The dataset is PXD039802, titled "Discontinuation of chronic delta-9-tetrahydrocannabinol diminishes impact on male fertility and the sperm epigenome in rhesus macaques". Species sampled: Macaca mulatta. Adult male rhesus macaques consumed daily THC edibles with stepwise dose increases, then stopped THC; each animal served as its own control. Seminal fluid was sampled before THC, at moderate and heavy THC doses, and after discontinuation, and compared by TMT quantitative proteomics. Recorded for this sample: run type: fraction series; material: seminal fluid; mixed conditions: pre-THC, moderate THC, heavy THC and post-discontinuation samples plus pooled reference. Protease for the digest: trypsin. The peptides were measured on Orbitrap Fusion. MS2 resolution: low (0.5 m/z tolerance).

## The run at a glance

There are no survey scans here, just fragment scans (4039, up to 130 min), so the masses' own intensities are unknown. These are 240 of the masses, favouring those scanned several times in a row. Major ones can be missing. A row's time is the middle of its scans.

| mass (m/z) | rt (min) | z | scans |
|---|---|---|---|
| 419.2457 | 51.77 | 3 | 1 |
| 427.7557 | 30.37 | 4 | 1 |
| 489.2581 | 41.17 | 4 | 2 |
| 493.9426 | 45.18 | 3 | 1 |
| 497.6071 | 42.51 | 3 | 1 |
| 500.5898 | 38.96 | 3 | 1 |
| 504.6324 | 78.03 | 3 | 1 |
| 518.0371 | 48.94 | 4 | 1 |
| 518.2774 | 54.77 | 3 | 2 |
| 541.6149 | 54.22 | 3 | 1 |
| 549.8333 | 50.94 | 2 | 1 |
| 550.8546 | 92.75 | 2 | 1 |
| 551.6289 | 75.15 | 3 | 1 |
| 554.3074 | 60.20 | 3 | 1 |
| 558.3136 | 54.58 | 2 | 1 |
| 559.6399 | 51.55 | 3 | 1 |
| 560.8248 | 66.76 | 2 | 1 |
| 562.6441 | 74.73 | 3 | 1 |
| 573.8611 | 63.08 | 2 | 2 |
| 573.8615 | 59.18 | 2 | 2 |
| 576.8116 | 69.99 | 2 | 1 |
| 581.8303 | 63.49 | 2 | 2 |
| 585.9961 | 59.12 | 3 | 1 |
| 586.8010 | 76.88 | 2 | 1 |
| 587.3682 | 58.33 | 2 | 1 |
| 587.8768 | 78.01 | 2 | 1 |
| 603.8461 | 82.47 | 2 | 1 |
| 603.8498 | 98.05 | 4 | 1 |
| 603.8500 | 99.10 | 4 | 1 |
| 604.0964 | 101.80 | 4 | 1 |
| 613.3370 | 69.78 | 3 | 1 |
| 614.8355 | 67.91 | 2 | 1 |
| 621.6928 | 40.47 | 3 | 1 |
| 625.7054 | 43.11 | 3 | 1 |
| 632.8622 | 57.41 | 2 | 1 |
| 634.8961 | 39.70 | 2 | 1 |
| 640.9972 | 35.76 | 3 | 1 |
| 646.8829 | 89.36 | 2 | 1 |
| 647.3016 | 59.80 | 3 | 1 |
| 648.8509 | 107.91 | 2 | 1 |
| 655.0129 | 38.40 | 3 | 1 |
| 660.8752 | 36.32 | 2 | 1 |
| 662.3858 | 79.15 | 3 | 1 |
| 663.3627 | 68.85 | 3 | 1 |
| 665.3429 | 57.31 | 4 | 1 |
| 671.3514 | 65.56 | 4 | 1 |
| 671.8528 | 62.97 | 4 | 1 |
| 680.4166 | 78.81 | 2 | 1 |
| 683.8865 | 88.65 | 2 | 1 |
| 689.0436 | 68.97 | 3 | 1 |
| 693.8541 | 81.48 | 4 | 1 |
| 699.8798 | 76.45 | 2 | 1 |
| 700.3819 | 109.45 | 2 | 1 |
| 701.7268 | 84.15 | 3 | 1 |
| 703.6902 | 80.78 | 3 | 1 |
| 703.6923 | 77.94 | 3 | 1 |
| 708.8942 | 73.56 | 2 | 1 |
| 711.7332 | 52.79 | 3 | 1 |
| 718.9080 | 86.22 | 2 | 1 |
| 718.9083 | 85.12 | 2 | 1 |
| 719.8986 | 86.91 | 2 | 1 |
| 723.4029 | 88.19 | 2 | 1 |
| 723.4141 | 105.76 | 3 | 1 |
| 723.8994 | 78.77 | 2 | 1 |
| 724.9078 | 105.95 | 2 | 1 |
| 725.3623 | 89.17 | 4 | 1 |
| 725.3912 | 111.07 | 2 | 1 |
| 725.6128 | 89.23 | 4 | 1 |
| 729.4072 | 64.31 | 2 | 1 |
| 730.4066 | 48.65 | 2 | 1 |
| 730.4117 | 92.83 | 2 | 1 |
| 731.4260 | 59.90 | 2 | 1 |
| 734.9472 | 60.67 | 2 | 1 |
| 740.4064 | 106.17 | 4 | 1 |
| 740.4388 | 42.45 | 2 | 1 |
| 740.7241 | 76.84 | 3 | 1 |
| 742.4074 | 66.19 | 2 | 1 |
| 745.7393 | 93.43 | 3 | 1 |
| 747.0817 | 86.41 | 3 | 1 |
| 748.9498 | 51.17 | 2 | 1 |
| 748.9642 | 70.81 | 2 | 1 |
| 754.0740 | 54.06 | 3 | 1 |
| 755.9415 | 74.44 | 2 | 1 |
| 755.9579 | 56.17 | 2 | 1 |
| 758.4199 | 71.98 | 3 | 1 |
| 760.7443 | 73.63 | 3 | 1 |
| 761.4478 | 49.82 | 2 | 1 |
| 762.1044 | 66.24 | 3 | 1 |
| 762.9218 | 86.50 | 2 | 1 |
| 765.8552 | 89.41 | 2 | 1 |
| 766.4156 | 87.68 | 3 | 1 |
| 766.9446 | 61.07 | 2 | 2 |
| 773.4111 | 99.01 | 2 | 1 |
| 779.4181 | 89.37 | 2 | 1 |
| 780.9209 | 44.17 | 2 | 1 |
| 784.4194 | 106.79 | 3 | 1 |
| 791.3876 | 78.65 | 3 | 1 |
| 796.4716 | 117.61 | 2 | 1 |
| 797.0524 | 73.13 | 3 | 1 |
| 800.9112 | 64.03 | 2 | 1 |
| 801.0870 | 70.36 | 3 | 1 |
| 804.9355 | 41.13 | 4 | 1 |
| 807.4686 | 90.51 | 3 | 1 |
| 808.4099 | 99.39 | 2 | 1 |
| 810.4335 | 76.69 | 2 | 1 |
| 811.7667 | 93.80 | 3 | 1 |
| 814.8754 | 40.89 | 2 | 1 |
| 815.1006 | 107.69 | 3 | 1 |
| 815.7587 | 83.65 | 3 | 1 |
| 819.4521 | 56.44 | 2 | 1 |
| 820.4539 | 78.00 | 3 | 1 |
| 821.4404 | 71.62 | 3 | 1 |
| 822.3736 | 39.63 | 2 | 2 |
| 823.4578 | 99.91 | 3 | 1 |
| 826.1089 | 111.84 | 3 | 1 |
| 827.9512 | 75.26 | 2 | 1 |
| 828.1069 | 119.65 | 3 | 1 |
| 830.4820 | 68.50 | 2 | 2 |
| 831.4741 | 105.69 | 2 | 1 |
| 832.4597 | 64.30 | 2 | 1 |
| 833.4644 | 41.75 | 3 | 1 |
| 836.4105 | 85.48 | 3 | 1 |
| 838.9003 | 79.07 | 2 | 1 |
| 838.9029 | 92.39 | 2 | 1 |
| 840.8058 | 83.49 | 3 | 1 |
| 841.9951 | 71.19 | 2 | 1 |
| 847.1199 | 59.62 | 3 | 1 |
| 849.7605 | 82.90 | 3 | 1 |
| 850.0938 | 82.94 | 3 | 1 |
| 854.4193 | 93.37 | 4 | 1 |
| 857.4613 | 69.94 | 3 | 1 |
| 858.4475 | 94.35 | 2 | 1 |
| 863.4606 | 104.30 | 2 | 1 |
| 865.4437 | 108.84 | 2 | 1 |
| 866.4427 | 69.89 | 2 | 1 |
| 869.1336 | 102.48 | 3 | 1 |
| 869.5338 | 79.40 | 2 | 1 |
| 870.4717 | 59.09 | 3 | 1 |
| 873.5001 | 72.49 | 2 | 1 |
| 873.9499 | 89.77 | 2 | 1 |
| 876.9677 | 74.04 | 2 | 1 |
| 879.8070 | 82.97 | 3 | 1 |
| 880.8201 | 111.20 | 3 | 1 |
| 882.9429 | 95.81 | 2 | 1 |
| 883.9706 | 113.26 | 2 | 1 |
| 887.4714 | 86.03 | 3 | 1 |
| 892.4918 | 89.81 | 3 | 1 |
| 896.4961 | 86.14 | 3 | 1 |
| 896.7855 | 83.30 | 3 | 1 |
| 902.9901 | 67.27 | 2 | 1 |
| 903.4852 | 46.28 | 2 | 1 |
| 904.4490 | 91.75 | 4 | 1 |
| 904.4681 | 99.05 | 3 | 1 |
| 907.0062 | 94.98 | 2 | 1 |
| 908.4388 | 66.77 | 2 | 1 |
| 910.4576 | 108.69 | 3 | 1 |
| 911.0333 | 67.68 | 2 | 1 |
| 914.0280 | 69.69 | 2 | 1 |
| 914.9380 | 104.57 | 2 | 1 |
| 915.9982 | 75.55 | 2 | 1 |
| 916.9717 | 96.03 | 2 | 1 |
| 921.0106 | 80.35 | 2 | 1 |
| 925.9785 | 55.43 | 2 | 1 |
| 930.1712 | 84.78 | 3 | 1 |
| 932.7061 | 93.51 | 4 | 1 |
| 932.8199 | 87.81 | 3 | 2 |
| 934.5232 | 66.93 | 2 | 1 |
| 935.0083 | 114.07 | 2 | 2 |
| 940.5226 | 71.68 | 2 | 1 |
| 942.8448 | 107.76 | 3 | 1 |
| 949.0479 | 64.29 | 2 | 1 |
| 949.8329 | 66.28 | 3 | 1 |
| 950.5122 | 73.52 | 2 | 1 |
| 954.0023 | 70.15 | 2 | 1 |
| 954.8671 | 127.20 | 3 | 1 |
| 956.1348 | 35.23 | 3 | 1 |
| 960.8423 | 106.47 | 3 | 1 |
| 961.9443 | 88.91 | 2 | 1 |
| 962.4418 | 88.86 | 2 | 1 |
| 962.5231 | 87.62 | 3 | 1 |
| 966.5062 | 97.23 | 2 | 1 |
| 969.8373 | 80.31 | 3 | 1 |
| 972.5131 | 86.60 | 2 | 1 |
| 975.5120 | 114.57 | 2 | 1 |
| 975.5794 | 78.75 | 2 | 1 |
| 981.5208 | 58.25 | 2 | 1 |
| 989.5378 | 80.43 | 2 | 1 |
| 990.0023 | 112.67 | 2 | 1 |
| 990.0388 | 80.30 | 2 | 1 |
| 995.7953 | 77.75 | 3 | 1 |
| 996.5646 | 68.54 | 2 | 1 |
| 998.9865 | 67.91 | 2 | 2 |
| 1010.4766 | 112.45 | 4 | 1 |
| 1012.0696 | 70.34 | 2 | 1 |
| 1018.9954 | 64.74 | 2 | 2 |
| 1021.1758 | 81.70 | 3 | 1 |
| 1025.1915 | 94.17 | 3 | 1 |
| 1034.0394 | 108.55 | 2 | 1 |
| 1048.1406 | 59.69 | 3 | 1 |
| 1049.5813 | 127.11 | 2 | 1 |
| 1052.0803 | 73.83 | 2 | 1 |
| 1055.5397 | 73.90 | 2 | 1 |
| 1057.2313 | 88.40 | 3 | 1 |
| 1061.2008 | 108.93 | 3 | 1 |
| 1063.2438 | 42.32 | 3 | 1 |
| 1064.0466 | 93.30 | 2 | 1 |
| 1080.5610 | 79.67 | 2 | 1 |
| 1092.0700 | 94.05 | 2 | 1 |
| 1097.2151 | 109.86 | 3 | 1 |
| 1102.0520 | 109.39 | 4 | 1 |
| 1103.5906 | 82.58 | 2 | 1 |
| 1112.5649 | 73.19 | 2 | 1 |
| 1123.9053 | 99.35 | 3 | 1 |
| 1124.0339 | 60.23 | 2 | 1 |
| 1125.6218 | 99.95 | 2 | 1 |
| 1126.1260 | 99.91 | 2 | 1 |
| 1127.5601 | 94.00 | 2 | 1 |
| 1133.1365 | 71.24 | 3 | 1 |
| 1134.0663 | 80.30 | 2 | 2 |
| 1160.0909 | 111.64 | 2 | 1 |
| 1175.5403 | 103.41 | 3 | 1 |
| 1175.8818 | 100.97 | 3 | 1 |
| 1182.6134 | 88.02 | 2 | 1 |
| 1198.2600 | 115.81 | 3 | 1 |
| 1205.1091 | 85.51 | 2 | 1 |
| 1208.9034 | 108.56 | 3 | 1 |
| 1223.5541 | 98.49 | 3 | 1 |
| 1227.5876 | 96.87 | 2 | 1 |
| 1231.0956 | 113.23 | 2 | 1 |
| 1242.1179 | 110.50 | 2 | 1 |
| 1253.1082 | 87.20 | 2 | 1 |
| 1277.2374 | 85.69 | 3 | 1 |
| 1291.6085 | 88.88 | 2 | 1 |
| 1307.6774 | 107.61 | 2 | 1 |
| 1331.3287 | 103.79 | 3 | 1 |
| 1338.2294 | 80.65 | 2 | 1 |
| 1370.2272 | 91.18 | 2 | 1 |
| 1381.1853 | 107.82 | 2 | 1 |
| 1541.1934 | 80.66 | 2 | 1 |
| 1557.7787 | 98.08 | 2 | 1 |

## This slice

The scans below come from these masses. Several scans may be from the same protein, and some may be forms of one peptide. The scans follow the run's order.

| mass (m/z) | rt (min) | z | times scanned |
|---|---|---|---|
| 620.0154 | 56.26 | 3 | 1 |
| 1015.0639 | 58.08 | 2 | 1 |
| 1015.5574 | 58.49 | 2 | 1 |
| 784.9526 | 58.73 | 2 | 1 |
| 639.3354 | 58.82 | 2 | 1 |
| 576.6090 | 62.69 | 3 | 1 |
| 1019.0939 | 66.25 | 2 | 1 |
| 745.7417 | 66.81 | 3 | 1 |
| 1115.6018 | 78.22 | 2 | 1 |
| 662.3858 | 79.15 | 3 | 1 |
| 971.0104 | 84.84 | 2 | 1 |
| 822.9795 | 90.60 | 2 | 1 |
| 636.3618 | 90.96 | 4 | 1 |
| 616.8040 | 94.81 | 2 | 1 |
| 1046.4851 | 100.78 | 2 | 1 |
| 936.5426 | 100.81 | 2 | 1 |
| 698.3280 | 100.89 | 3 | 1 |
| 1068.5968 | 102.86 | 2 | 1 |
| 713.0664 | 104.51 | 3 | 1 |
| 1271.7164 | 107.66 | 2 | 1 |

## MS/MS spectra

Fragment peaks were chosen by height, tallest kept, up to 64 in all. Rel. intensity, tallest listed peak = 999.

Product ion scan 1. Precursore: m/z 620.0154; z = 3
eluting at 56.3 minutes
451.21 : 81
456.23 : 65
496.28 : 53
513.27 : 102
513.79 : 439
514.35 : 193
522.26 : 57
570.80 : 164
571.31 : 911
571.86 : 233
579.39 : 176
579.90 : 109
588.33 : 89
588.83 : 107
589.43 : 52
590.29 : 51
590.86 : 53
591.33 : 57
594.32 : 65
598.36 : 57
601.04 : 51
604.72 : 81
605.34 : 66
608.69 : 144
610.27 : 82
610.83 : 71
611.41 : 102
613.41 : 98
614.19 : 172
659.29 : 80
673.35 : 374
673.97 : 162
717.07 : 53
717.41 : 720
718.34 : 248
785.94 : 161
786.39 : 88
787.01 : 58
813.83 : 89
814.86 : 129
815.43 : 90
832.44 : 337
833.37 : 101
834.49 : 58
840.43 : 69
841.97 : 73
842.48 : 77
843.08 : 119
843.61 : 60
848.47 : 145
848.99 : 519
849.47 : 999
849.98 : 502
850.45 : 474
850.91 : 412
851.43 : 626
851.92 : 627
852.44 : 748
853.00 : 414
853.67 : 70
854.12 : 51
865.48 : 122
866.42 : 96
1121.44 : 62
Assignment: (+304.21)-K(+304.21)SSDDGFPQIR
Estimated probability: 99%
Competing matches: none
Source protein: Sialate O-acetylesterase (EGK_07044, G7NCV8)
Marked peaks: {"513.27": "y4", "717.41": "y6", "832.44": "y7", "1121.44": "y10", "513.79": "b4 2+", "571.31": "b5 2+", "673.35": "b7 2+", "785.94": "b9 2+", "842.48": "b10 2+", "496.28": "y4-NH3", "815.43": "y7-NH3", "590.86": "b6-H2O 2+", "614.19": "precursor-H2O 3+", "718.34": "y6 isotope", "833.37": "y7 isotope"}

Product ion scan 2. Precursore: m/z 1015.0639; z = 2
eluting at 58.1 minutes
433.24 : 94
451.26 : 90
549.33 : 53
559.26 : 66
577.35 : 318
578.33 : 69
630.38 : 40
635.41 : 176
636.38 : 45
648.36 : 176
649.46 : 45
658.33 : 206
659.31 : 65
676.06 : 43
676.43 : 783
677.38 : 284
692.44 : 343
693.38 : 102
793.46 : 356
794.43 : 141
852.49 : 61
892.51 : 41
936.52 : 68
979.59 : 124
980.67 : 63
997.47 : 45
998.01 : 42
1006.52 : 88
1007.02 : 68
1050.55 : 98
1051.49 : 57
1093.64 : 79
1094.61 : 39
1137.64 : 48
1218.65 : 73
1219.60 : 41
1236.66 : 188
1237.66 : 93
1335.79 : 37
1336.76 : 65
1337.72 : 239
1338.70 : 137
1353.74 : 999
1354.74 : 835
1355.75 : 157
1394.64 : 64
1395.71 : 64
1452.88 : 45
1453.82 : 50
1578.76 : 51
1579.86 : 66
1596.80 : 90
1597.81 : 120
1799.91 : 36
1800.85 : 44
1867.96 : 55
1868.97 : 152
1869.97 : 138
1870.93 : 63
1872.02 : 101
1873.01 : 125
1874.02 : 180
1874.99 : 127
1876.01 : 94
Assignment: (+304.21)-QGSVPYNSVTGPSK(+304.21)
Estimated probability: 99%
Competing matches: none
Source protein: Sialate O-acetylesterase (EGK_07044, G7NCV8)
Marked peaks: {"451.26": "y1", "635.41": "y3", "692.44": "y4", "793.46": "y5", "892.51": "y6", "979.59": "y7", "1093.64": "y8", "1353.74": "y10", "1452.88": "y11", "1596.80": "y13", "433.24": "b1", "577.35": "b3", "676.43": "b4", "936.52": "b6", "1050.55": "b7", "1137.64": "b8", "1236.66": "b9", "1337.72": "b10", "1394.64": "b11", "1335.79": "y10-H2O", "1336.76": "y10-NH3", "1579.86": "y13-NH3", "559.26": "b3-H2O", "658.33": "b4-H2O", "1218.65": "b9-H2O", "549.33": "a3", "648.36": "a4", "578.33": "b3 isotope", "636.38": "y3 isotope", "693.38": "y4 isotope", "794.43": "y5 isotope", "980.67": "y7 isotope", "1051.49": "b7 isotope", "1094.61": "y8 isotope", "1237.66": "b9 isotope", "1338.70": "b10 isotope", "1354.74": "y10 isotope", "1395.71": "b11 isotope", "1453.82": "y11 isotope"}

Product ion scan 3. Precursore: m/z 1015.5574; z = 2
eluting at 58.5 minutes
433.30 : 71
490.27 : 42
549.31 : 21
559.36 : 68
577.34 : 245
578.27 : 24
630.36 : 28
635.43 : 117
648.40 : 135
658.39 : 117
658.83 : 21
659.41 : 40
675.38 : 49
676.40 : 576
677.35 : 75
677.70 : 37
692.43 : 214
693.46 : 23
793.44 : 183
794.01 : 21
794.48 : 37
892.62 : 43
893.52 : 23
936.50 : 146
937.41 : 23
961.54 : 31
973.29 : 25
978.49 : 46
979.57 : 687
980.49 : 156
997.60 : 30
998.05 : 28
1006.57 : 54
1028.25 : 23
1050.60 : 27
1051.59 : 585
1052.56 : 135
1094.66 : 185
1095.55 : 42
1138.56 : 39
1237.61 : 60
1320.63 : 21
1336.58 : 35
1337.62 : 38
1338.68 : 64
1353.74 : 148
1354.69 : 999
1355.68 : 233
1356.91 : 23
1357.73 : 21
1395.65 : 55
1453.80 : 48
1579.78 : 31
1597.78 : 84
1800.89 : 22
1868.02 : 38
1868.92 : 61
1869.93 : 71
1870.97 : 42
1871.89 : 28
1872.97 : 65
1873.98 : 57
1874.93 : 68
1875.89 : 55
Relative to scan 2, this peptide measures about 0.99 Da heavier. Shared peaks include scan 2's b3, b4, b6, y3, y4, y5, y6 and y7.
Assignment: (+304.21)-QGSVPYN(+0.98)SVTGPSK(+304.21)
Estimated probability: 99%
Competing matches: none
Source protein: Sialate O-acetylesterase (EGK_07044, G7NCV8)
Marked peaks: {"635.43": "y3", "692.43": "y4", "793.44": "y5", "892.62": "y6", "979.57": "y7", "1094.66": "y8", "1354.69": "y10", "1453.80": "y11", "1597.78": "y13", "490.27": "b2", "577.34": "b3", "676.40": "b4", "936.50": "b6", "1051.59": "b7", "1138.56": "b8", "1237.61": "b9", "1338.68": "b10", "1395.65": "b11", "675.38": "y4-NH3", "961.54": "y7-H2O", "1337.62": "y10-NH3", "559.36": "b3-H2O", "658.39": "b4-H2O", "1320.63": "b10-H2O", "549.31": "a3", "648.40": "a4", "1006.57": "precursor-H2O 2+", "578.27": "b3 isotope", "677.35": "b4 isotope", "693.46": "y4 isotope", "893.52": "y6 isotope", "937.41": "b6 isotope", "980.49": "y7 isotope", "1052.56": "b7 isotope", "1095.55": "y8 isotope", "1355.68": "y10 isotope"}

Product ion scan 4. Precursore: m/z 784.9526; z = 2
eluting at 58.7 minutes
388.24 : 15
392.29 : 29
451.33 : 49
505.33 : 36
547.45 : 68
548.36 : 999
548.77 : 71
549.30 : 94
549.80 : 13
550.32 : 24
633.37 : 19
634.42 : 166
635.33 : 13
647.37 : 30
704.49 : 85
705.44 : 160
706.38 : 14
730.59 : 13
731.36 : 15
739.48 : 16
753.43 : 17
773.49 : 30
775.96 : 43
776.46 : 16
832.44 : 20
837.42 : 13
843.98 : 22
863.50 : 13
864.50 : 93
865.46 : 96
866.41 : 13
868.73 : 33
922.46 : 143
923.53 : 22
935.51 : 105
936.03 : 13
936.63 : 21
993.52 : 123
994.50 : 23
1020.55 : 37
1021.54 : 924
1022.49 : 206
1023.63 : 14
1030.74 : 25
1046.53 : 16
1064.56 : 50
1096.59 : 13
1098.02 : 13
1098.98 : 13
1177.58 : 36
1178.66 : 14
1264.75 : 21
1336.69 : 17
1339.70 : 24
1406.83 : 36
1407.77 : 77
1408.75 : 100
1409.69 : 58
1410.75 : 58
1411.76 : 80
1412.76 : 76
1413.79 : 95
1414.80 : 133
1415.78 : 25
Assignment: (+304.21)-SLEAC(+57.02)GVPK(+304.21)
Estimated probability: 99%
Competing matches: none
Source protein: Sialate O-acetylesterase (EGK_07044, G7NCV8)
Marked peaks: {"451.33": "y1", "548.36": "y2", "647.37": "y3", "704.49": "y4", "864.50": "y5", "935.51": "y6", "1064.56": "y7", "1177.58": "y8", "392.29": "b1", "505.33": "b2", "634.42": "b3", "705.44": "b4", "865.46": "b5", "922.46": "b6", "1021.54": "b7", "993.52": "a7", "775.96": "precursor-H2O 2+", "635.33": "b3 isotope", "706.38": "b4 isotope", "866.41": "b5 isotope", "923.53": "b6 isotope", "1022.49": "b7 isotope", "1178.66": "y8 isotope"}

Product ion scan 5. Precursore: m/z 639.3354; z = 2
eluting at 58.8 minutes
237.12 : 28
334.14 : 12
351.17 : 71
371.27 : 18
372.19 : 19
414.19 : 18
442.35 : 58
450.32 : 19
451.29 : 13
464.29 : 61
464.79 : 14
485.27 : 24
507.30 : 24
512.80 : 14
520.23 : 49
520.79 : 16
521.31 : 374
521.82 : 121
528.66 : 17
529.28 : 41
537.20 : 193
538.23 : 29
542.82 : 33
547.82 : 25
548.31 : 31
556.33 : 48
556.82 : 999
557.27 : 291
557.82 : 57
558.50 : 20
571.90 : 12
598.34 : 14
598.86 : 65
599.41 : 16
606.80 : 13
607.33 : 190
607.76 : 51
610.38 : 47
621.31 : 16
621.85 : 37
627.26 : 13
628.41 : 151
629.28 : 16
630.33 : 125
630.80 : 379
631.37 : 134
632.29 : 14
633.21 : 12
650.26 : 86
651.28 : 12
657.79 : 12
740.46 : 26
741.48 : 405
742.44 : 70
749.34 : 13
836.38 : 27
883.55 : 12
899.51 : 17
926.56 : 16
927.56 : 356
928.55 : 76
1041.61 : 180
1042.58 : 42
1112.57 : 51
Assignment: (+304.21)-HSVLWNAM(+15.99)
Estimated probability: 99%
Competing matches: none
Source protein: Sialate O-acetylesterase (EGK_07044, G7NCV8)
Marked peaks: {"237.12": "y2", "351.17": "y3", "537.20": "y4", "650.26": "y5", "836.38": "y7", "442.35": "b1", "529.28": "b2", "628.41": "b3", "741.48": "b4", "927.56": "b5", "464.29": "b5 2+", "1041.61": "b6", "521.31": "b6 2+", "1112.57": "b7", "556.82": "b7 2+", "520.23": "y4-NH3", "610.38": "b3-H2O", "630.33": "precursor-H2O 2+", "538.23": "y4 isotope", "629.28": "b3 isotope", "651.28": "y5 isotope", "742.44": "b4 isotope", "928.55": "b5 isotope", "1042.58": "b6 isotope"}

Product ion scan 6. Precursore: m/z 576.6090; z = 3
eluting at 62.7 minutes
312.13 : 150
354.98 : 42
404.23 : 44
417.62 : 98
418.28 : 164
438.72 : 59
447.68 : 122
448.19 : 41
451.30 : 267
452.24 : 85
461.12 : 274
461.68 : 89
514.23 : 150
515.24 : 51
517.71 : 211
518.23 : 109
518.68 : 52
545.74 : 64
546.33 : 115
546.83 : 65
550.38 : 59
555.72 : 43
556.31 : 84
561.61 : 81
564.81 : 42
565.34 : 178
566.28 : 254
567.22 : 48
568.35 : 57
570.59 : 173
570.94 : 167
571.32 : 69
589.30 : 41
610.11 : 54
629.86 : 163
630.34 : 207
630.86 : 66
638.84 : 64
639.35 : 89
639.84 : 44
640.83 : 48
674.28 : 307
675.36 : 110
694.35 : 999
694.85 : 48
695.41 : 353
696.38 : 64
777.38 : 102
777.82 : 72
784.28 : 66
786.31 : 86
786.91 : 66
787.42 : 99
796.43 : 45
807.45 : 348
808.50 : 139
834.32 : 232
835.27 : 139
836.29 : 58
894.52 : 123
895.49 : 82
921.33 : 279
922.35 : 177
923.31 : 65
Assignment: (+304.21)-IFEISC(+57.02)C(+57.02)SDHR
Estimated probability: 99%
Competing matches: none
Source protein: Sialate O-acetylesterase (EGK_07044, G7NCV8)
Marked peaks: {"312.13": "y2", "514.23": "y4", "674.28": "y5", "834.32": "y6", "417.62": "y6 2+", "921.33": "y7", "461.12": "y7 2+", "517.71": "y8 2+", "418.28": "b1", "565.34": "b2", "694.35": "b3", "807.45": "b4", "894.52": "b5", "447.68": "b5 2+", "777.38": "b10 2+", "438.72": "b5-H2O 2+", "570.59": "precursor-H2O 3+", "515.24": "y4 isotope", "675.36": "y5 isotope", "808.50": "b4 isotope", "835.27": "y6 isotope", "895.49": "b5 isotope", "922.35": "y7 isotope"}

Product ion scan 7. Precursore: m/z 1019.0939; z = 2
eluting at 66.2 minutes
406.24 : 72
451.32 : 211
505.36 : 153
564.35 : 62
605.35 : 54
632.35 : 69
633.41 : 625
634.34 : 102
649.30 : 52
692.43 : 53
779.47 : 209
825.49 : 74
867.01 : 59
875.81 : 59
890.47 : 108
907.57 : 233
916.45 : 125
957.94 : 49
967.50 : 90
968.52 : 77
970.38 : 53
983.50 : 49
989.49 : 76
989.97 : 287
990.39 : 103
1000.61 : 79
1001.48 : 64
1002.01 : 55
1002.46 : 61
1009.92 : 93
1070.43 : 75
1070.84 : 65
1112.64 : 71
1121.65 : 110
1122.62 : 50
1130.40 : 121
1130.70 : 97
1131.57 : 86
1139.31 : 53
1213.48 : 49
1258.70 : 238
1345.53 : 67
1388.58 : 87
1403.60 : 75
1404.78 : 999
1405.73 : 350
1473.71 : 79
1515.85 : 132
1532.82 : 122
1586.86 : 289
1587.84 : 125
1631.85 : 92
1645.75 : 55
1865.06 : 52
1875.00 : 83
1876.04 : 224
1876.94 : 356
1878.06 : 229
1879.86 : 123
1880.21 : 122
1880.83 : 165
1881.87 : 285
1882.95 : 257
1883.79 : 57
Assignment: (+304.21)-TVQPGETIQSQIK(+304.21)
Estimated probability: 99%
Competing matches: none
Source protein: Protein-glutamine gamma-glutamyltransferase 4 (TGM4, A0A5F8AHV0)
Marked peaks: {"451.32": "y1", "564.35": "y2", "692.43": "y3", "779.47": "y4", "907.57": "y5", "1121.65": "y7", "1404.78": "y10", "1532.82": "y11", "1631.85": "y12", "406.24": "b1", "505.36": "b2", "633.41": "b3", "916.45": "b6", "1130.70": "b8", "1258.70": "b9", "1473.71": "b11", "1586.86": "b12", "890.47": "y5-NH3", "1515.85": "y11-NH3", "1000.61": "b7-NH3", "1112.64": "b8-H2O", "605.35": "a3", "989.49": "a7", "1009.92": "precursor-H2O 2+", "634.34": "b3 isotope", "1001.48": "b7-NH3 isotope", "1122.62": "y7 isotope", "1131.57": "b8 isotope", "1405.73": "y10 isotope", "1587.84": "b12 isotope"}

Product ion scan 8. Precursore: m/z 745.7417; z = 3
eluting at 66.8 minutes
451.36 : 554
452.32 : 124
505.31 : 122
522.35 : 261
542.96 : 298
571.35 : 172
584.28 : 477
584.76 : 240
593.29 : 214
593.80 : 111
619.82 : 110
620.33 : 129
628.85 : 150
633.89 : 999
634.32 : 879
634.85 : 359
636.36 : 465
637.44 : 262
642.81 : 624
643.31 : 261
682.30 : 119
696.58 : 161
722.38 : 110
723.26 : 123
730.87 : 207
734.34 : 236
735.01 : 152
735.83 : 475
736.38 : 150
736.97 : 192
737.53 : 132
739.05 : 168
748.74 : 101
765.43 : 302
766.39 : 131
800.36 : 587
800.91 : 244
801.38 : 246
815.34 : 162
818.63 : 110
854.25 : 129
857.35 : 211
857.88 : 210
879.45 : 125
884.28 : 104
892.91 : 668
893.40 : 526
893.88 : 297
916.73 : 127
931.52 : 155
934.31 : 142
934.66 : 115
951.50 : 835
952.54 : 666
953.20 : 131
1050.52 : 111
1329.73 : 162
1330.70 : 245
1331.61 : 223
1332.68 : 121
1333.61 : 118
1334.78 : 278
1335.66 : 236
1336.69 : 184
Assignment: (+304.21)-ASHQQLDTVWENAK(+304.21)
Estimated probability: 99%
Competing matches: none
Source protein: NAD(P)(+)--arginine ADP-ribosyltransferase (ART3, A0A5F8AMS9)
Marked peaks: {"451.36": "y1", "522.35": "y2", "636.36": "y3", "765.43": "y4", "951.50": "y5", "1050.52": "y6", "633.89": "y8 2+", "818.63": "y11 2+", "542.96": "b7 2+", "593.29": "b8 2+", "642.81": "b9 2+", "735.83": "b10 2+", "800.36": "b11 2+", "857.35": "b12 2+", "892.91": "b13 2+", "505.31": "y2-NH3", "584.28": "b8-H2O 2+", "452.32": "y1 isotope", "766.39": "y4 isotope"}

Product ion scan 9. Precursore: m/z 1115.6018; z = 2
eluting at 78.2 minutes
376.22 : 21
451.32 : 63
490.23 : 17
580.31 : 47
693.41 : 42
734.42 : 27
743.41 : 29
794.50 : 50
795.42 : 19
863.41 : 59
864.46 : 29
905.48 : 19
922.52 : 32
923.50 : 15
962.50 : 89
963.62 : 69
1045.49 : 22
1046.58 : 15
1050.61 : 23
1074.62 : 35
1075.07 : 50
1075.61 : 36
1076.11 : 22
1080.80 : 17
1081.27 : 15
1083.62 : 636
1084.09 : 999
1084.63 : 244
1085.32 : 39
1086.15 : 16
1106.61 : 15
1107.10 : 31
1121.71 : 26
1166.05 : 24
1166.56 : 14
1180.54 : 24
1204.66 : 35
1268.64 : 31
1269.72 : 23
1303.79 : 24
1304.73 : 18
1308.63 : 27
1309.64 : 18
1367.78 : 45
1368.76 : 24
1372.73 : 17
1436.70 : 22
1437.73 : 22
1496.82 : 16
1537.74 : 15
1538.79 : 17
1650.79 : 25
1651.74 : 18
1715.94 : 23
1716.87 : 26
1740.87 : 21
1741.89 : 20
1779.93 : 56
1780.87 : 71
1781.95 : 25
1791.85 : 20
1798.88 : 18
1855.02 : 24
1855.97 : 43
Assignment: (+304.21)-AGGPFEVM(+15.99)AQQTLEK(+304.21)
Estimated probability: 99%
Competing matches: none
Source protein: Sialate O-acetylesterase (EGK_07044, G7NCV8)
Marked peaks: {"451.32": "y1", "580.31": "y2", "693.41": "y3", "794.50": "y4", "922.52": "y5", "1050.61": "y6", "1121.71": "y7", "1268.64": "y8", "1367.78": "y9", "1740.87": "y12", "1855.02": "y14", "376.22": "b1", "490.23": "b3", "734.42": "b5", "863.41": "b6", "962.50": "b7", "1180.54": "b9", "1308.63": "b10", "1436.70": "b11", "1537.74": "b12", "1650.79": "b13", "1780.87": "y13-NH3", "795.42": "y4 isotope", "864.46": "b6 isotope", "923.50": "y5 isotope", "963.62": "b7 isotope", "1269.72": "y8 isotope", "1309.64": "b10 isotope", "1368.76": "y9 isotope", "1437.73": "b11 isotope", "1538.79": "b12 isotope", "1651.74": "b13 isotope", "1741.89": "y12 isotope", "1781.95": "y13-NH3 isotope"}

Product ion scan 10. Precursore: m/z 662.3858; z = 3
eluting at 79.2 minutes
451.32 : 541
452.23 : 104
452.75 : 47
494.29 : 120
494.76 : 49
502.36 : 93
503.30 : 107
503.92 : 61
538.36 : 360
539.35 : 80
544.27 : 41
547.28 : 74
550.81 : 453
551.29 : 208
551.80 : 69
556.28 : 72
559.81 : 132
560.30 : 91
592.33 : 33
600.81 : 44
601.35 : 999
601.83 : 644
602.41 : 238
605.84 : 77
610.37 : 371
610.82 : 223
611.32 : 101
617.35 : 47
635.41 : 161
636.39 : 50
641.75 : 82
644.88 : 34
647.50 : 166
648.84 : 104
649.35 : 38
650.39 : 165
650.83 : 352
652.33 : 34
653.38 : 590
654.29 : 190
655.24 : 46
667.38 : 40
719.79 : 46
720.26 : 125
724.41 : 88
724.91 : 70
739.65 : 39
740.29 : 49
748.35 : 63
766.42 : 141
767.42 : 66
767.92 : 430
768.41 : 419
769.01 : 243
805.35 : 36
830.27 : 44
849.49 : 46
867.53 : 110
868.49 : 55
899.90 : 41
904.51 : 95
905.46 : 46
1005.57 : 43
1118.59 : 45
Assignment: (+304.21)-GQVSEVTLTLDSK(+304.21)
Estimated probability: 99%
Competing matches: none
Source protein: Protein-glutamine gamma-glutamyltransferase 4 (TGM4, A0A5F8AHV0)
Marked peaks: {"451.32": "y1", "538.36": "y2", "653.38": "y3", "766.42": "y4", "867.53": "y5", "805.35": "b5", "904.51": "b6", "452.75": "b6 2+", "1005.57": "b7", "503.30": "b7 2+", "1118.59": "b8", "559.81": "b8 2+", "610.37": "b9 2+", "724.41": "b11 2+", "767.92": "b12 2+", "635.41": "y3-H2O", "849.49": "y5-H2O", "494.29": "b7-H2O 2+", "550.81": "b8-H2O 2+", "601.35": "b9-H2O 2+", "452.23": "y1 isotope", "539.35": "y2 isotope", "654.29": "y3 isotope", "767.42": "y4 isotope", "868.49": "y5 isotope", "905.46": "b6 isotope"}

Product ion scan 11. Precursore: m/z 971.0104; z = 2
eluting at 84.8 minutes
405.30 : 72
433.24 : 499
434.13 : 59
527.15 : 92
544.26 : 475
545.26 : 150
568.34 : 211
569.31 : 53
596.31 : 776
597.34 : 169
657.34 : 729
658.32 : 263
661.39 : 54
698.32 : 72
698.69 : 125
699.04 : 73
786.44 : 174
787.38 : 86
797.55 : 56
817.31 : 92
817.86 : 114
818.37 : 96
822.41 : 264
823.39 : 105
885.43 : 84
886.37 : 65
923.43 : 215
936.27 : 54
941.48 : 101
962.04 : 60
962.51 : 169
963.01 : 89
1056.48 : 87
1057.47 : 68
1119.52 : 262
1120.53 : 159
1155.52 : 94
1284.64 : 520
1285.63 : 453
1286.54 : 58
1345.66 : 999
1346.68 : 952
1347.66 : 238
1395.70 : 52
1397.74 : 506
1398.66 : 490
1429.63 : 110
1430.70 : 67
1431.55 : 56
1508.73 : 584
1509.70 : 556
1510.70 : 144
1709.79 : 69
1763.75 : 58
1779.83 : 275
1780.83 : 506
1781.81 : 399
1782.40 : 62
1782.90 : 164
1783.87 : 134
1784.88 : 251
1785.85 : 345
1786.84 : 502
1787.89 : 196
Assignment: (+304.21)-QYPEFSVELPNTGR
Estimated probability: 99%
Competing matches: none
Source protein: Protein-glutamine gamma-glutamyltransferase 4 (TGM4, A0A5F8AHV0)
Marked peaks: {"544.26": "y5", "657.34": "y6", "786.44": "y7", "885.43": "y8", "1119.52": "y10", "1345.66": "y12", "1508.73": "y13", "433.24": "b1", "596.31": "b2", "822.41": "b4", "1056.48": "b6", "1155.52": "b7", "1284.64": "b8", "1397.74": "b9", "1709.79": "b12", "527.15": "y5-NH3", "405.30": "a1", "568.34": "a2", "941.48": "a5", "962.04": "precursor-H2O 2+", "434.13": "b1 isotope", "545.26": "y5 isotope", "597.34": "b2 isotope", "658.32": "y6 isotope", "787.38": "y7 isotope", "823.39": "b4 isotope", "1057.47": "b6 isotope", "1120.53": "y10 isotope", "1285.63": "b8 isotope", "1346.68": "y12 isotope", "1398.66": "b9 isotope", "1509.70": "y13 isotope"}

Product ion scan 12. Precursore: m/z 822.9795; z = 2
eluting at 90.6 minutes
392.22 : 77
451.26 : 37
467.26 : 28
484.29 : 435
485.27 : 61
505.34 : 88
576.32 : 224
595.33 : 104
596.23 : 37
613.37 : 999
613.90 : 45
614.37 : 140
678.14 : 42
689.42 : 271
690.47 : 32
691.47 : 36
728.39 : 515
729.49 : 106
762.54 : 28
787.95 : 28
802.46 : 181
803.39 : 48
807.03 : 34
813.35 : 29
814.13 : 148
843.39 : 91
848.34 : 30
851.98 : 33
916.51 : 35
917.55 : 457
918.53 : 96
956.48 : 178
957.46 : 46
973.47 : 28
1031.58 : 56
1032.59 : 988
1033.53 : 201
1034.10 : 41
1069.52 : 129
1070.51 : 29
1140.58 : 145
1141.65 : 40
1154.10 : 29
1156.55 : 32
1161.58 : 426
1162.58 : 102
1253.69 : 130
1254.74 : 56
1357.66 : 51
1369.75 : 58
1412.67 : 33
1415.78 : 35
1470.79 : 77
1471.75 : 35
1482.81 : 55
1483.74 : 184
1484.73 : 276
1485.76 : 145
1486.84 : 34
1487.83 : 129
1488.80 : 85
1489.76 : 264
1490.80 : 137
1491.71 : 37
Assignment: (+304.21)-SLAILDDEPVIR
Estimated probability: 99%
Competing matches: none
Source protein: Protein-glutamine gamma-glutamyltransferase 4 (TGM4, A0A5F8AHV0)
Marked peaks: {"484.29": "y4", "613.37": "y5", "728.39": "y6", "843.39": "y7", "956.48": "y8", "1069.52": "y9", "1140.58": "y10", "1253.69": "y11", "392.22": "b1", "505.34": "b2", "576.32": "b3", "689.42": "b4", "802.46": "b5", "917.55": "b6", "1032.59": "b7", "1161.58": "b8", "1357.66": "b10", "1470.79": "b11", "467.26": "y4-NH3", "595.33": "y5-H2O", "814.13": "precursor-H2O 2+", "485.27": "y4 isotope", "690.47": "b4 isotope", "729.49": "y6 isotope", "803.39": "b5 isotope", "918.53": "b6 isotope", "957.46": "y8 isotope", "1033.53": "b7 isotope", "1070.51": "y9 isotope", "1141.65": "y10 isotope", "1162.58": "b8 isotope", "1254.74": "y11 isotope", "1471.75": "b11 isotope"}

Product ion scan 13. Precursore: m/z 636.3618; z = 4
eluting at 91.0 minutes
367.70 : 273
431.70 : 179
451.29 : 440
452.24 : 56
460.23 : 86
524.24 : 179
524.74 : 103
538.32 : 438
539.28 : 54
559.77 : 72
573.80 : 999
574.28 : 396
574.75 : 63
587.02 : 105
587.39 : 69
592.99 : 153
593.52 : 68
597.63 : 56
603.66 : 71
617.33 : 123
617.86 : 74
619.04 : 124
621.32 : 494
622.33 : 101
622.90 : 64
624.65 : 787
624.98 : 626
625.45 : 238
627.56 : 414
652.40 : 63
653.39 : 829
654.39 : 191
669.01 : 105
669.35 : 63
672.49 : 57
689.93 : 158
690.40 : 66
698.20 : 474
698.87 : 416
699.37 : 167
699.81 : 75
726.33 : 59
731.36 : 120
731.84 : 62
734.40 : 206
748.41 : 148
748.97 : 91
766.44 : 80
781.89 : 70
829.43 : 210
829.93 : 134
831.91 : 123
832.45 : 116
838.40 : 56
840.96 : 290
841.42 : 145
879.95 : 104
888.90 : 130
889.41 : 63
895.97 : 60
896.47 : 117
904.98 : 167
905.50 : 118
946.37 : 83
Compared with scan 10, the neutral mass is about 557.28 Da heavier. Recurring here: scan 10's y1, y2, y3 and y4. Shifted by that mass, divided by the ion's charge: scan 10's b6 2+ to 731.36 (b11 2+ here), b7 2+ to 781.89 (b12 2+ here), b8 2+ to 838.40 (b13 2+ here), b9 2+ to 888.90 (b14 2+ here).
Assignment: (+304.21)-TSQIQGQVSEVTLTLDSK(+304.21)
Estimated probability: 99%
Competing matches: none
Source protein: Protein-glutamine gamma-glutamyltransferase 4 (TGM4, A0A5F8AHV0)
Marked peaks: {"451.29": "y1", "538.32": "y2", "653.39": "y3", "766.44": "y4", "698.87": "y10 2+", "840.96": "y13 2+", "904.98": "y14 2+", "621.32": "b3", "734.40": "b4", "617.33": "b9 2+", "731.36": "b11 2+", "781.89": "b12 2+", "838.40": "b13 2+", "888.90": "b14 2+", "895.97": "y14-H2O 2+", "829.43": "b13-H2O 2+", "879.95": "b14-H2O 2+", "748.41": "y11 2+ or y4-H2O", "452.24": "y1 isotope", "539.28": "y2 isotope", "622.33": "b3 isotope", "654.39": "y3 isotope"}

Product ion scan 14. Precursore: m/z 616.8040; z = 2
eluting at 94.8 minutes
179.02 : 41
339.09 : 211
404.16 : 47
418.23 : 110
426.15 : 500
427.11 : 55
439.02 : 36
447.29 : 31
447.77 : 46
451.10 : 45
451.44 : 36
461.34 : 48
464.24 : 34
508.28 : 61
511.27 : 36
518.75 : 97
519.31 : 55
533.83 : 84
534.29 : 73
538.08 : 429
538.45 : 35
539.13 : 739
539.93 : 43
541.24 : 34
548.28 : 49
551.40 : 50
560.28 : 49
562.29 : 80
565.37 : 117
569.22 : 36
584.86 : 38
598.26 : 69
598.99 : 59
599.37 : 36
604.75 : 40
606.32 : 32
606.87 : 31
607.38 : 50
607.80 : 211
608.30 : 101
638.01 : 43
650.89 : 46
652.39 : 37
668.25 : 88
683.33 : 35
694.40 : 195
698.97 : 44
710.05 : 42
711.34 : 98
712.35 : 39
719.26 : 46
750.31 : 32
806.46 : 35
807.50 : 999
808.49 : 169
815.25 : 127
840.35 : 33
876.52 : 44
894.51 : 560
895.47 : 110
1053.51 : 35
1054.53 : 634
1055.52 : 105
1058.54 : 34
Compared with scan 6, this peptide measures about 495.21 Da lighter. Shared peaks include scan 6's b1, b2, b3, b4 and b5. Moved by the same mass: that scan's y5 to 179.02 (y1 here), y6 to 339.09 (y2 here), y7 to 426.15 (y3 here).
Assignment: (+304.21)-IFEISC(+57.02)C(+57.02)
Estimated probability: 99%
Competing matches: none
Source protein: Sialate O-acetylesterase (EGK_07044, G7NCV8)
Marked peaks: {"179.02": "y1", "339.09": "y2", "426.15": "y3", "539.13": "y4", "668.25": "y5", "815.25": "y6", "418.23": "b1", "565.37": "b2", "694.40": "b3", "807.50": "b4", "894.51": "b5", "1054.53": "b6", "876.52": "b5-H2O", "607.80": "precursor-H2O 2+", "427.11": "y3 isotope", "808.49": "b4 isotope", "895.47": "b5 isotope", "1055.52": "b6 isotope"}

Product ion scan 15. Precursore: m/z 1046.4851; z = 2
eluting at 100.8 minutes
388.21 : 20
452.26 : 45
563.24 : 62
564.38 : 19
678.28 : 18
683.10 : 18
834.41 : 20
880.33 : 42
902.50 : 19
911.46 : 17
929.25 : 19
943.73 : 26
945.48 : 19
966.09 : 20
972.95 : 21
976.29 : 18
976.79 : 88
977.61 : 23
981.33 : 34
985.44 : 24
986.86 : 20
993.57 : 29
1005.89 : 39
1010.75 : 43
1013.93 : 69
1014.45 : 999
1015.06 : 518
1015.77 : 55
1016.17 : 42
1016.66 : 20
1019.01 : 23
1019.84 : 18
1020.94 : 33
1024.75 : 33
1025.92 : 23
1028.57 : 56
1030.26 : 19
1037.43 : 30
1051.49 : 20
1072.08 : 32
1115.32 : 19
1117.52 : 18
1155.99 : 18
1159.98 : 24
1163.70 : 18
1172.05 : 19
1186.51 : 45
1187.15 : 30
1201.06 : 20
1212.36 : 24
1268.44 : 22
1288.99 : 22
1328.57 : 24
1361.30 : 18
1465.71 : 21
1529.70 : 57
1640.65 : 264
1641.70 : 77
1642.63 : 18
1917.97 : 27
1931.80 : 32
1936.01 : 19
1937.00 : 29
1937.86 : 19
Assignment: (+304.21)-M(+15.99)PNTFMAVAMDLC(+57.02)DR
Estimated probability: 90%
Competing matches: none
Source protein: Sialate O-acetylesterase (EGK_07044, G7NCV8)
Marked peaks: {"563.24": "y4", "678.28": "y5", "880.33": "y7", "1328.57": "y11", "1640.65": "y14", "452.26": "b1", "911.46": "b5", "1529.70": "b11", "1917.97": "b14", "1014.45": "a6", "1037.43": "precursor-H2O 2+", "564.38": "y4 isotope", "1641.70": "y14 isotope"}

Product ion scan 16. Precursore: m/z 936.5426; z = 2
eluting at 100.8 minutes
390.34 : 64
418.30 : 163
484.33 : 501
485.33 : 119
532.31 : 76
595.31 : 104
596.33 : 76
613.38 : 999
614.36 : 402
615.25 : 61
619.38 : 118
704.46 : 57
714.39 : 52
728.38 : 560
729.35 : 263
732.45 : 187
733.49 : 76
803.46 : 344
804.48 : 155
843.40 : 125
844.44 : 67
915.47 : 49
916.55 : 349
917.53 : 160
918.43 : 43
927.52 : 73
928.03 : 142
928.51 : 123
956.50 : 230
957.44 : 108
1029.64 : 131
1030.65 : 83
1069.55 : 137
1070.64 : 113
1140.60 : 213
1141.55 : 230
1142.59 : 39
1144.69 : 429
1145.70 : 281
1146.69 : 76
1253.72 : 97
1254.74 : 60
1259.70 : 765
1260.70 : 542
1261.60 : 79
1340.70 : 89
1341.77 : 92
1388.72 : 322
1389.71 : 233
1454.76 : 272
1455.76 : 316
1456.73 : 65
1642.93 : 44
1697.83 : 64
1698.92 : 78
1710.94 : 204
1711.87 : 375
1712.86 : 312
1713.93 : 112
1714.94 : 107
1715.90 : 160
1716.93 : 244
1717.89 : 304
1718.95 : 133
Relative to scan 12, this peptide measures about 227.13 Da heavier. The peaks in common include that scan's y4, y5, y6, y7, y8, y9, y10 and y11. Shifted by that mass: that scan's b1 to 619.38 (b3 here), b2 to 732.45 (b4 here), b3 to 803.46 (b5 here), b4 to 916.55 (b6 here), b5 to 1029.64 (b7 here).
Assignment: (+304.21)-INSLAILDDEPVIR
Estimated probability: 99%
Competing matches: none
Source protein: Protein-glutamine gamma-glutamyltransferase 4 (TGM4, A0A5F8AHV0)
Marked peaks: {"484.33": "y4", "613.38": "y5", "728.38": "y6", "843.40": "y7", "956.50": "y8", "1069.55": "y9", "1140.60": "y10", "1253.72": "y11", "1340.70": "y12", "1454.76": "y13", "418.30": "b1", "532.31": "b2", "619.38": "b3", "732.45": "b4", "803.46": "b5", "916.55": "b6", "1029.64": "b7", "1144.69": "b8", "1259.70": "b9", "1388.72": "b10", "1697.83": "b13", "595.31": "y5-H2O", "714.39": "b4-H2O", "390.34": "a1", "704.46": "a4", "927.52": "precursor-H2O 2+", "928.51": "precursor-NH3 2+", "485.33": "y4 isotope", "614.36": "y5 isotope", "729.35": "y6 isotope", "733.49": "b4 isotope", "804.48": "b5 isotope", "844.44": "y7 isotope", "917.53": "b6 isotope", "957.44": "y8 isotope", "1030.65": "b7 isotope", "1070.64": "y9 isotope", "1145.70": "b8 isotope", "1254.74": "y11 isotope", "1260.70": "b9 isotope", "1341.77": "y12 isotope", "1389.71": "b10 isotope", "1698.92": "b13 isotope"}

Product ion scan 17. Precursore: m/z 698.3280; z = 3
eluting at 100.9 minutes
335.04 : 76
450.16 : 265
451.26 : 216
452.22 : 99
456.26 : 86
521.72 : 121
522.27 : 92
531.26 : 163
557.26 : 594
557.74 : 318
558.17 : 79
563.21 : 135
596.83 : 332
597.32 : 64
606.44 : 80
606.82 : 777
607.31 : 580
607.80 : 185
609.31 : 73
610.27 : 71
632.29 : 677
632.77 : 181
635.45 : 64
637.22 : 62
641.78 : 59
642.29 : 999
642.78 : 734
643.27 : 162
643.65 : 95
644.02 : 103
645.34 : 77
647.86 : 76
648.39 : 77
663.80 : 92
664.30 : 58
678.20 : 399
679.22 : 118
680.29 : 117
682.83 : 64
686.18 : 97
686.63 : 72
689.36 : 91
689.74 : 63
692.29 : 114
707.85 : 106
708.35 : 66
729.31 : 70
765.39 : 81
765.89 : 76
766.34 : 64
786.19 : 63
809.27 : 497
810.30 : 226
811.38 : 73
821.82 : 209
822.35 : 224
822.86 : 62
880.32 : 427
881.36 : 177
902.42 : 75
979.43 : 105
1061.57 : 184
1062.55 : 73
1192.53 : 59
Assignment: (+304.21)-M(+15.99)PNTFMAVAMDLC(+57.02)DR at M+1
Estimated probability: 90%
Competing matches: (+304.21)-MPNTFM(+15.99)AVAMDLC(+57.02)DR at M+1, 5%
The doubt is over which residue is modified.
Source protein: Sialate O-acetylesterase (EGK_07044, G7NCV8)
Marked peaks (best match): {"450.16": "y3", "563.21": "y4", "678.20": "y5", "809.27": "y6", "880.32": "y7", "979.43": "y8", "456.26": "b5 2+", "521.72": "b6 2+", "557.26": "b7 2+", "606.82": "b8 2+", "642.29": "b9 2+", "707.85": "b10 2+", "765.39": "b11 2+", "822.35": "b12 2+", "531.26": "b2-H2O", "645.34": "b3-H2O", "692.29": "precursor-H2O 3+", "679.22": "y5 isotope", "810.30": "y6 isotope", "881.36": "y7 isotope"}

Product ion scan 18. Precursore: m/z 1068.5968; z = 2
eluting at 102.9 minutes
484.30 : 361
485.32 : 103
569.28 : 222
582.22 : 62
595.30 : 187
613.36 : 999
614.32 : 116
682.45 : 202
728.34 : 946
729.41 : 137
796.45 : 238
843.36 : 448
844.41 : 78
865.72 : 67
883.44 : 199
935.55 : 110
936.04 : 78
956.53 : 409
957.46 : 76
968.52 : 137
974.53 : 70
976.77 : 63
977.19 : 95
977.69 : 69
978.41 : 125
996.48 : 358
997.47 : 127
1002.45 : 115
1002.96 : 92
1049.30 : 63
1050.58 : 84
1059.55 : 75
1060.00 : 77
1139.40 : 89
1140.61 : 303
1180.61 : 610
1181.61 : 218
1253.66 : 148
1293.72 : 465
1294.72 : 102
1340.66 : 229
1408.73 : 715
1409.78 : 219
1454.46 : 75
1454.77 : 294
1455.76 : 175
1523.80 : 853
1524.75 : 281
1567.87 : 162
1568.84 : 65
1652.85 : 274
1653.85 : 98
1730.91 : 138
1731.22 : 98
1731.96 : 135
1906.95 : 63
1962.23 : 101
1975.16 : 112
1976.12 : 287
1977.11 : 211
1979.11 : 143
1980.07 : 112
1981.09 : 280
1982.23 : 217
Against scan 16, the neutral mass is about 264.11 Da heavier. Shared peaks include that scan's y5, y6, y7, y8, y10, y11, y12 and y13. Moved by the same mass: scan 16's b1 to 682.45 (b3 here), b2 to 796.45 (b4 here), b3 to 883.44 (b5 here), b4 to 996.48 (b6 here), b6 to 1180.61 (b8 here).
Assignment: (+304.21)-TYINSLAILDDEPVIR
Estimated probability: 99%
Competing matches: none
Source protein: Protein-glutamine gamma-glutamyltransferase 4 (TGM4, A0A5F8AHV0)
Marked peaks: {"484.30": "y4", "613.36": "y5", "728.34": "y6", "843.36": "y7", "956.53": "y8", "1140.61": "y10", "1253.66": "y11", "1340.66": "y12", "1454.77": "y13", "1567.87": "y14", "1730.91": "y15", "569.28": "b2", "682.45": "b3", "796.45": "b4", "883.44": "b5", "996.48": "b6", "1180.61": "b8", "1293.72": "b9", "1408.73": "b10", "1523.80": "b11", "1652.85": "b12", "595.30": "y5-H2O", "978.41": "b6-H2O", "1050.58": "b7-NH3", "968.52": "a6", "1059.55": "precursor-H2O 2+", "485.32": "y4 isotope", "614.32": "y5 isotope", "729.41": "y6 isotope", "844.41": "y7 isotope", "957.46": "y8 isotope", "997.47": "b6 isotope", "1181.61": "b8 isotope", "1294.72": "b9 isotope", "1409.78": "b10 isotope", "1455.76": "y13 isotope", "1524.75": "b11 isotope", "1568.84": "y14 isotope", "1653.85": "b12 isotope"}

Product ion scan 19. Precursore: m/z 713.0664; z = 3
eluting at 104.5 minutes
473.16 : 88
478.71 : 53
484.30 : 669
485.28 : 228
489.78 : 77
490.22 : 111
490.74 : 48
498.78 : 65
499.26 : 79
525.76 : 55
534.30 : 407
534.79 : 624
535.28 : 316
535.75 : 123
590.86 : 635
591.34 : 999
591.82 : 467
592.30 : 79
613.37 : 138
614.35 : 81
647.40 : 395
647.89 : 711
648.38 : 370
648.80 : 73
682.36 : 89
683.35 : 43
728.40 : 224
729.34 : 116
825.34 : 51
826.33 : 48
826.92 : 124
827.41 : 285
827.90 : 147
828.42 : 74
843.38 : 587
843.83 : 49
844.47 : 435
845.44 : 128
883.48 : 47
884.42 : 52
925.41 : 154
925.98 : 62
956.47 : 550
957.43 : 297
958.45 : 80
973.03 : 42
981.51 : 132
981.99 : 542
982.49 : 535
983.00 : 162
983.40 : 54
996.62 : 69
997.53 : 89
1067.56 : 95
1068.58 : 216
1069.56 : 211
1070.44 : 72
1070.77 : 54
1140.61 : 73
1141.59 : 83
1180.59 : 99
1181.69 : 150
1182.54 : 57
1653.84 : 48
Compared with scan 18, the neutral mass is about 1.00 Da heavier. The peaks in common include that scan's b3, y4, y5, y6, y7, y8 and y10.
Assignment: (+304.21)-TYIN(+0.98)SLAILDDEPVIR
Estimated probability: 75%
Competing matches: (+304.21)-TYINSLAILDDEPVIR at M+1, 10%
A deamidated peptide is hard to tell from a heavier isotope of the unmodified one.
Source protein: Protein-glutamine gamma-glutamyltransferase 4 (TGM4, A0A5F8AHV0), if the peptide is right
Marked peaks (best match): {"484.30": "y4", "613.37": "y5", "728.40": "y6", "843.38": "y7", "956.47": "y8", "478.71": "y8 2+", "1140.61": "y10", "682.36": "b3", "884.42": "b5", "997.53": "b6", "499.26": "b6 2+", "1068.58": "b7", "1181.69": "b8", "591.34": "b8 2+", "647.89": "b9 2+", "1653.84": "b12", "827.41": "b12 2+", "925.41": "b14 2+", "981.99": "b15 2+", "825.34": "y7-H2O", "973.03": "b15-H2O 2+", "485.28": "y4 isotope", "683.35": "b3 isotope", "729.34": "y6 isotope", "957.43": "y8 isotope", "1182.54": "b8 isotope"}

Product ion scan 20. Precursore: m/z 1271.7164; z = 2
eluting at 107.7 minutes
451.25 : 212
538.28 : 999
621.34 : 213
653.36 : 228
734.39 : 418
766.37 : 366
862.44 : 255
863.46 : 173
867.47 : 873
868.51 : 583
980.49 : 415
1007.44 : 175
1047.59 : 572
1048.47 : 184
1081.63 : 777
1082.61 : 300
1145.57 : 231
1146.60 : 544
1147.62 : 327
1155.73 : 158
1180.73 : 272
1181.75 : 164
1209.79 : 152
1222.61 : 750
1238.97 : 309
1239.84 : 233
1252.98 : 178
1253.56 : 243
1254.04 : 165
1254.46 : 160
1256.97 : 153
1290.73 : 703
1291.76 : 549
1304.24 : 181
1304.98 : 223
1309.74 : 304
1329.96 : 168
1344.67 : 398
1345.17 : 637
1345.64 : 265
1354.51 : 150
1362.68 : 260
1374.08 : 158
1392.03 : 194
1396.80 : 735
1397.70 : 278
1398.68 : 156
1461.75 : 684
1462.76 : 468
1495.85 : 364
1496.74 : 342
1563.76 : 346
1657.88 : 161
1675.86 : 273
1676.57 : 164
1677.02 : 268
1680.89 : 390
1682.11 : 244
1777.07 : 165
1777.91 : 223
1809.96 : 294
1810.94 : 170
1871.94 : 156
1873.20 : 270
The same neutral mass as scan 13, in a different charge state, but 17 min later. The peaks in common include scan 13's b3, b4, y1, y2, y3 and y4.
Assignment: (+304.21)-TSQIQGQVSEVTLTLDSK(+304.21)
Estimated probability: 99%
Competing matches: none
Source protein: Protein-glutamine gamma-glutamyltransferase 4 (TGM4, A0A5F8AHV0)
Marked peaks: {"451.25": "y1", "538.28": "y2", "653.36": "y3", "766.37": "y4", "867.47": "y5", "980.49": "y6", "1081.63": "y7", "1180.73": "y8", "1309.74": "y9", "1396.80": "y10", "1495.85": "y11", "1680.89": "y13", "621.34": "b3", "734.39": "b4", "862.44": "b5", "1047.59": "b7", "1146.60": "b8", "1362.68": "b10", "1461.75": "b11", "1675.86": "b13", "1777.07": "b14", "1344.67": "b10-H2O", "1657.88": "b13-H2O", "1871.94": "b15-H2O", "863.46": "b5 isotope", "868.51": "y5 isotope", "1048.47": "b7 isotope", "1082.61": "y7 isotope", "1147.62": "b8 isotope", "1181.75": "y8 isotope", "1397.70": "y10 isotope", "1462.76": "b11 isotope", "1496.74": "y11 isotope", "1777.91": "b14 isotope"}

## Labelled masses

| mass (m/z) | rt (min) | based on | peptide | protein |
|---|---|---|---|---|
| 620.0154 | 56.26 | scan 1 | (+304.21)-K(+304.21)SSDDGFPQIR | Sialate O-acetylesterase (G7NCV8) |
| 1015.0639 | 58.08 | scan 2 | (+304.21)-QGSVPYNSVTGPSK(+304.21) | Sialate O-acetylesterase (G7NCV8) |
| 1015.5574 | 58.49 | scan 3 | (+304.21)-QGSVPYN(+0.98)SVTGPSK(+304.21) | Sialate O-acetylesterase (G7NCV8) |
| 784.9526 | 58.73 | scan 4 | (+304.21)-SLEAC(+57.02)GVPK(+304.21) | Sialate O-acetylesterase (G7NCV8) |
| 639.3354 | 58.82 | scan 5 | (+304.21)-HSVLWNAM(+15.99) | Sialate O-acetylesterase (G7NCV8) |
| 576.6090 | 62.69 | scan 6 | (+304.21)-IFEISC(+57.02)C(+57.02)SDHR | Sialate O-acetylesterase (G7NCV8) |
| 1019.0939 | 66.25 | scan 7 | (+304.21)-TVQPGETIQSQIK(+304.21) | TGM4 |
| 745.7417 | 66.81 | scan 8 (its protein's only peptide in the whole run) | (+304.21)-ASHQQLDTVWENAK(+304.21) | ART3 (rests on one peptide) |
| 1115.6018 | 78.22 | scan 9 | (+304.21)-AGGPFEVM(+15.99)AQQTLEK(+304.21) | Sialate O-acetylesterase (G7NCV8) |
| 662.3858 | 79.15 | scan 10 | (+304.21)-GQVSEVTLTLDSK(+304.21) | TGM4 |
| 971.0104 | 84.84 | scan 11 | (+304.21)-QYPEFSVELPNTGR | TGM4 |
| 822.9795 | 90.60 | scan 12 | (+304.21)-SLAILDDEPVIR | TGM4 |
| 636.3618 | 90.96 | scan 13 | (+304.21)-TSQIQGQVSEVTLTLDSK(+304.21) | TGM4 |
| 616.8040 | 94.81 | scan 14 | (+304.21)-IFEISC(+57.02)C(+57.02) | Sialate O-acetylesterase (G7NCV8) |
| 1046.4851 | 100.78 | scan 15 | (+304.21)-M(+15.99)PNTFMAVAMDLC(+57.02)DR | Sialate O-acetylesterase (G7NCV8) |
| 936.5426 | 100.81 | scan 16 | (+304.21)-INSLAILDDEPVIR | TGM4 |
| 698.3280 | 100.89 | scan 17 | (+304.21)-M(+15.99)PNTFMAVAMDLC(+57.02)DR at M+1 (site uncertain) | Sialate O-acetylesterase (G7NCV8) |
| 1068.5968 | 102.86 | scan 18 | (+304.21)-TYINSLAILDDEPVIR | TGM4 |
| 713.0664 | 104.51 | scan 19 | (+304.21)-TYIN(+0.98)SLAILDDEPVIR (uncertain) | TGM4, if the peptide is right |
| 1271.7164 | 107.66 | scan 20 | (+304.21)-TSQIQGQVSEVTLTLDSK(+304.21) | TGM4 |

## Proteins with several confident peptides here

- Scans 1, 2, 3, 4, 5, 6, 9, 14, 15 and 17: 8 peptides of Sialate O-acetylesterase (EGK_07044, G7NCV8). These scans cover residues 143-157, 283-313, 382-392, 407-421 and 490-500 of its 575 residues.
- Scans 7, 10, 11, 12, 13, 16, 18 and 20: 7 peptides of Protein-glutamine gamma-glutamyltransferase 4 (TGM4, A0A5F8AHV0). These scans cover residues 529-562, 585-598 and 639-651 of its 684 residues. Scan 19 may belong here too.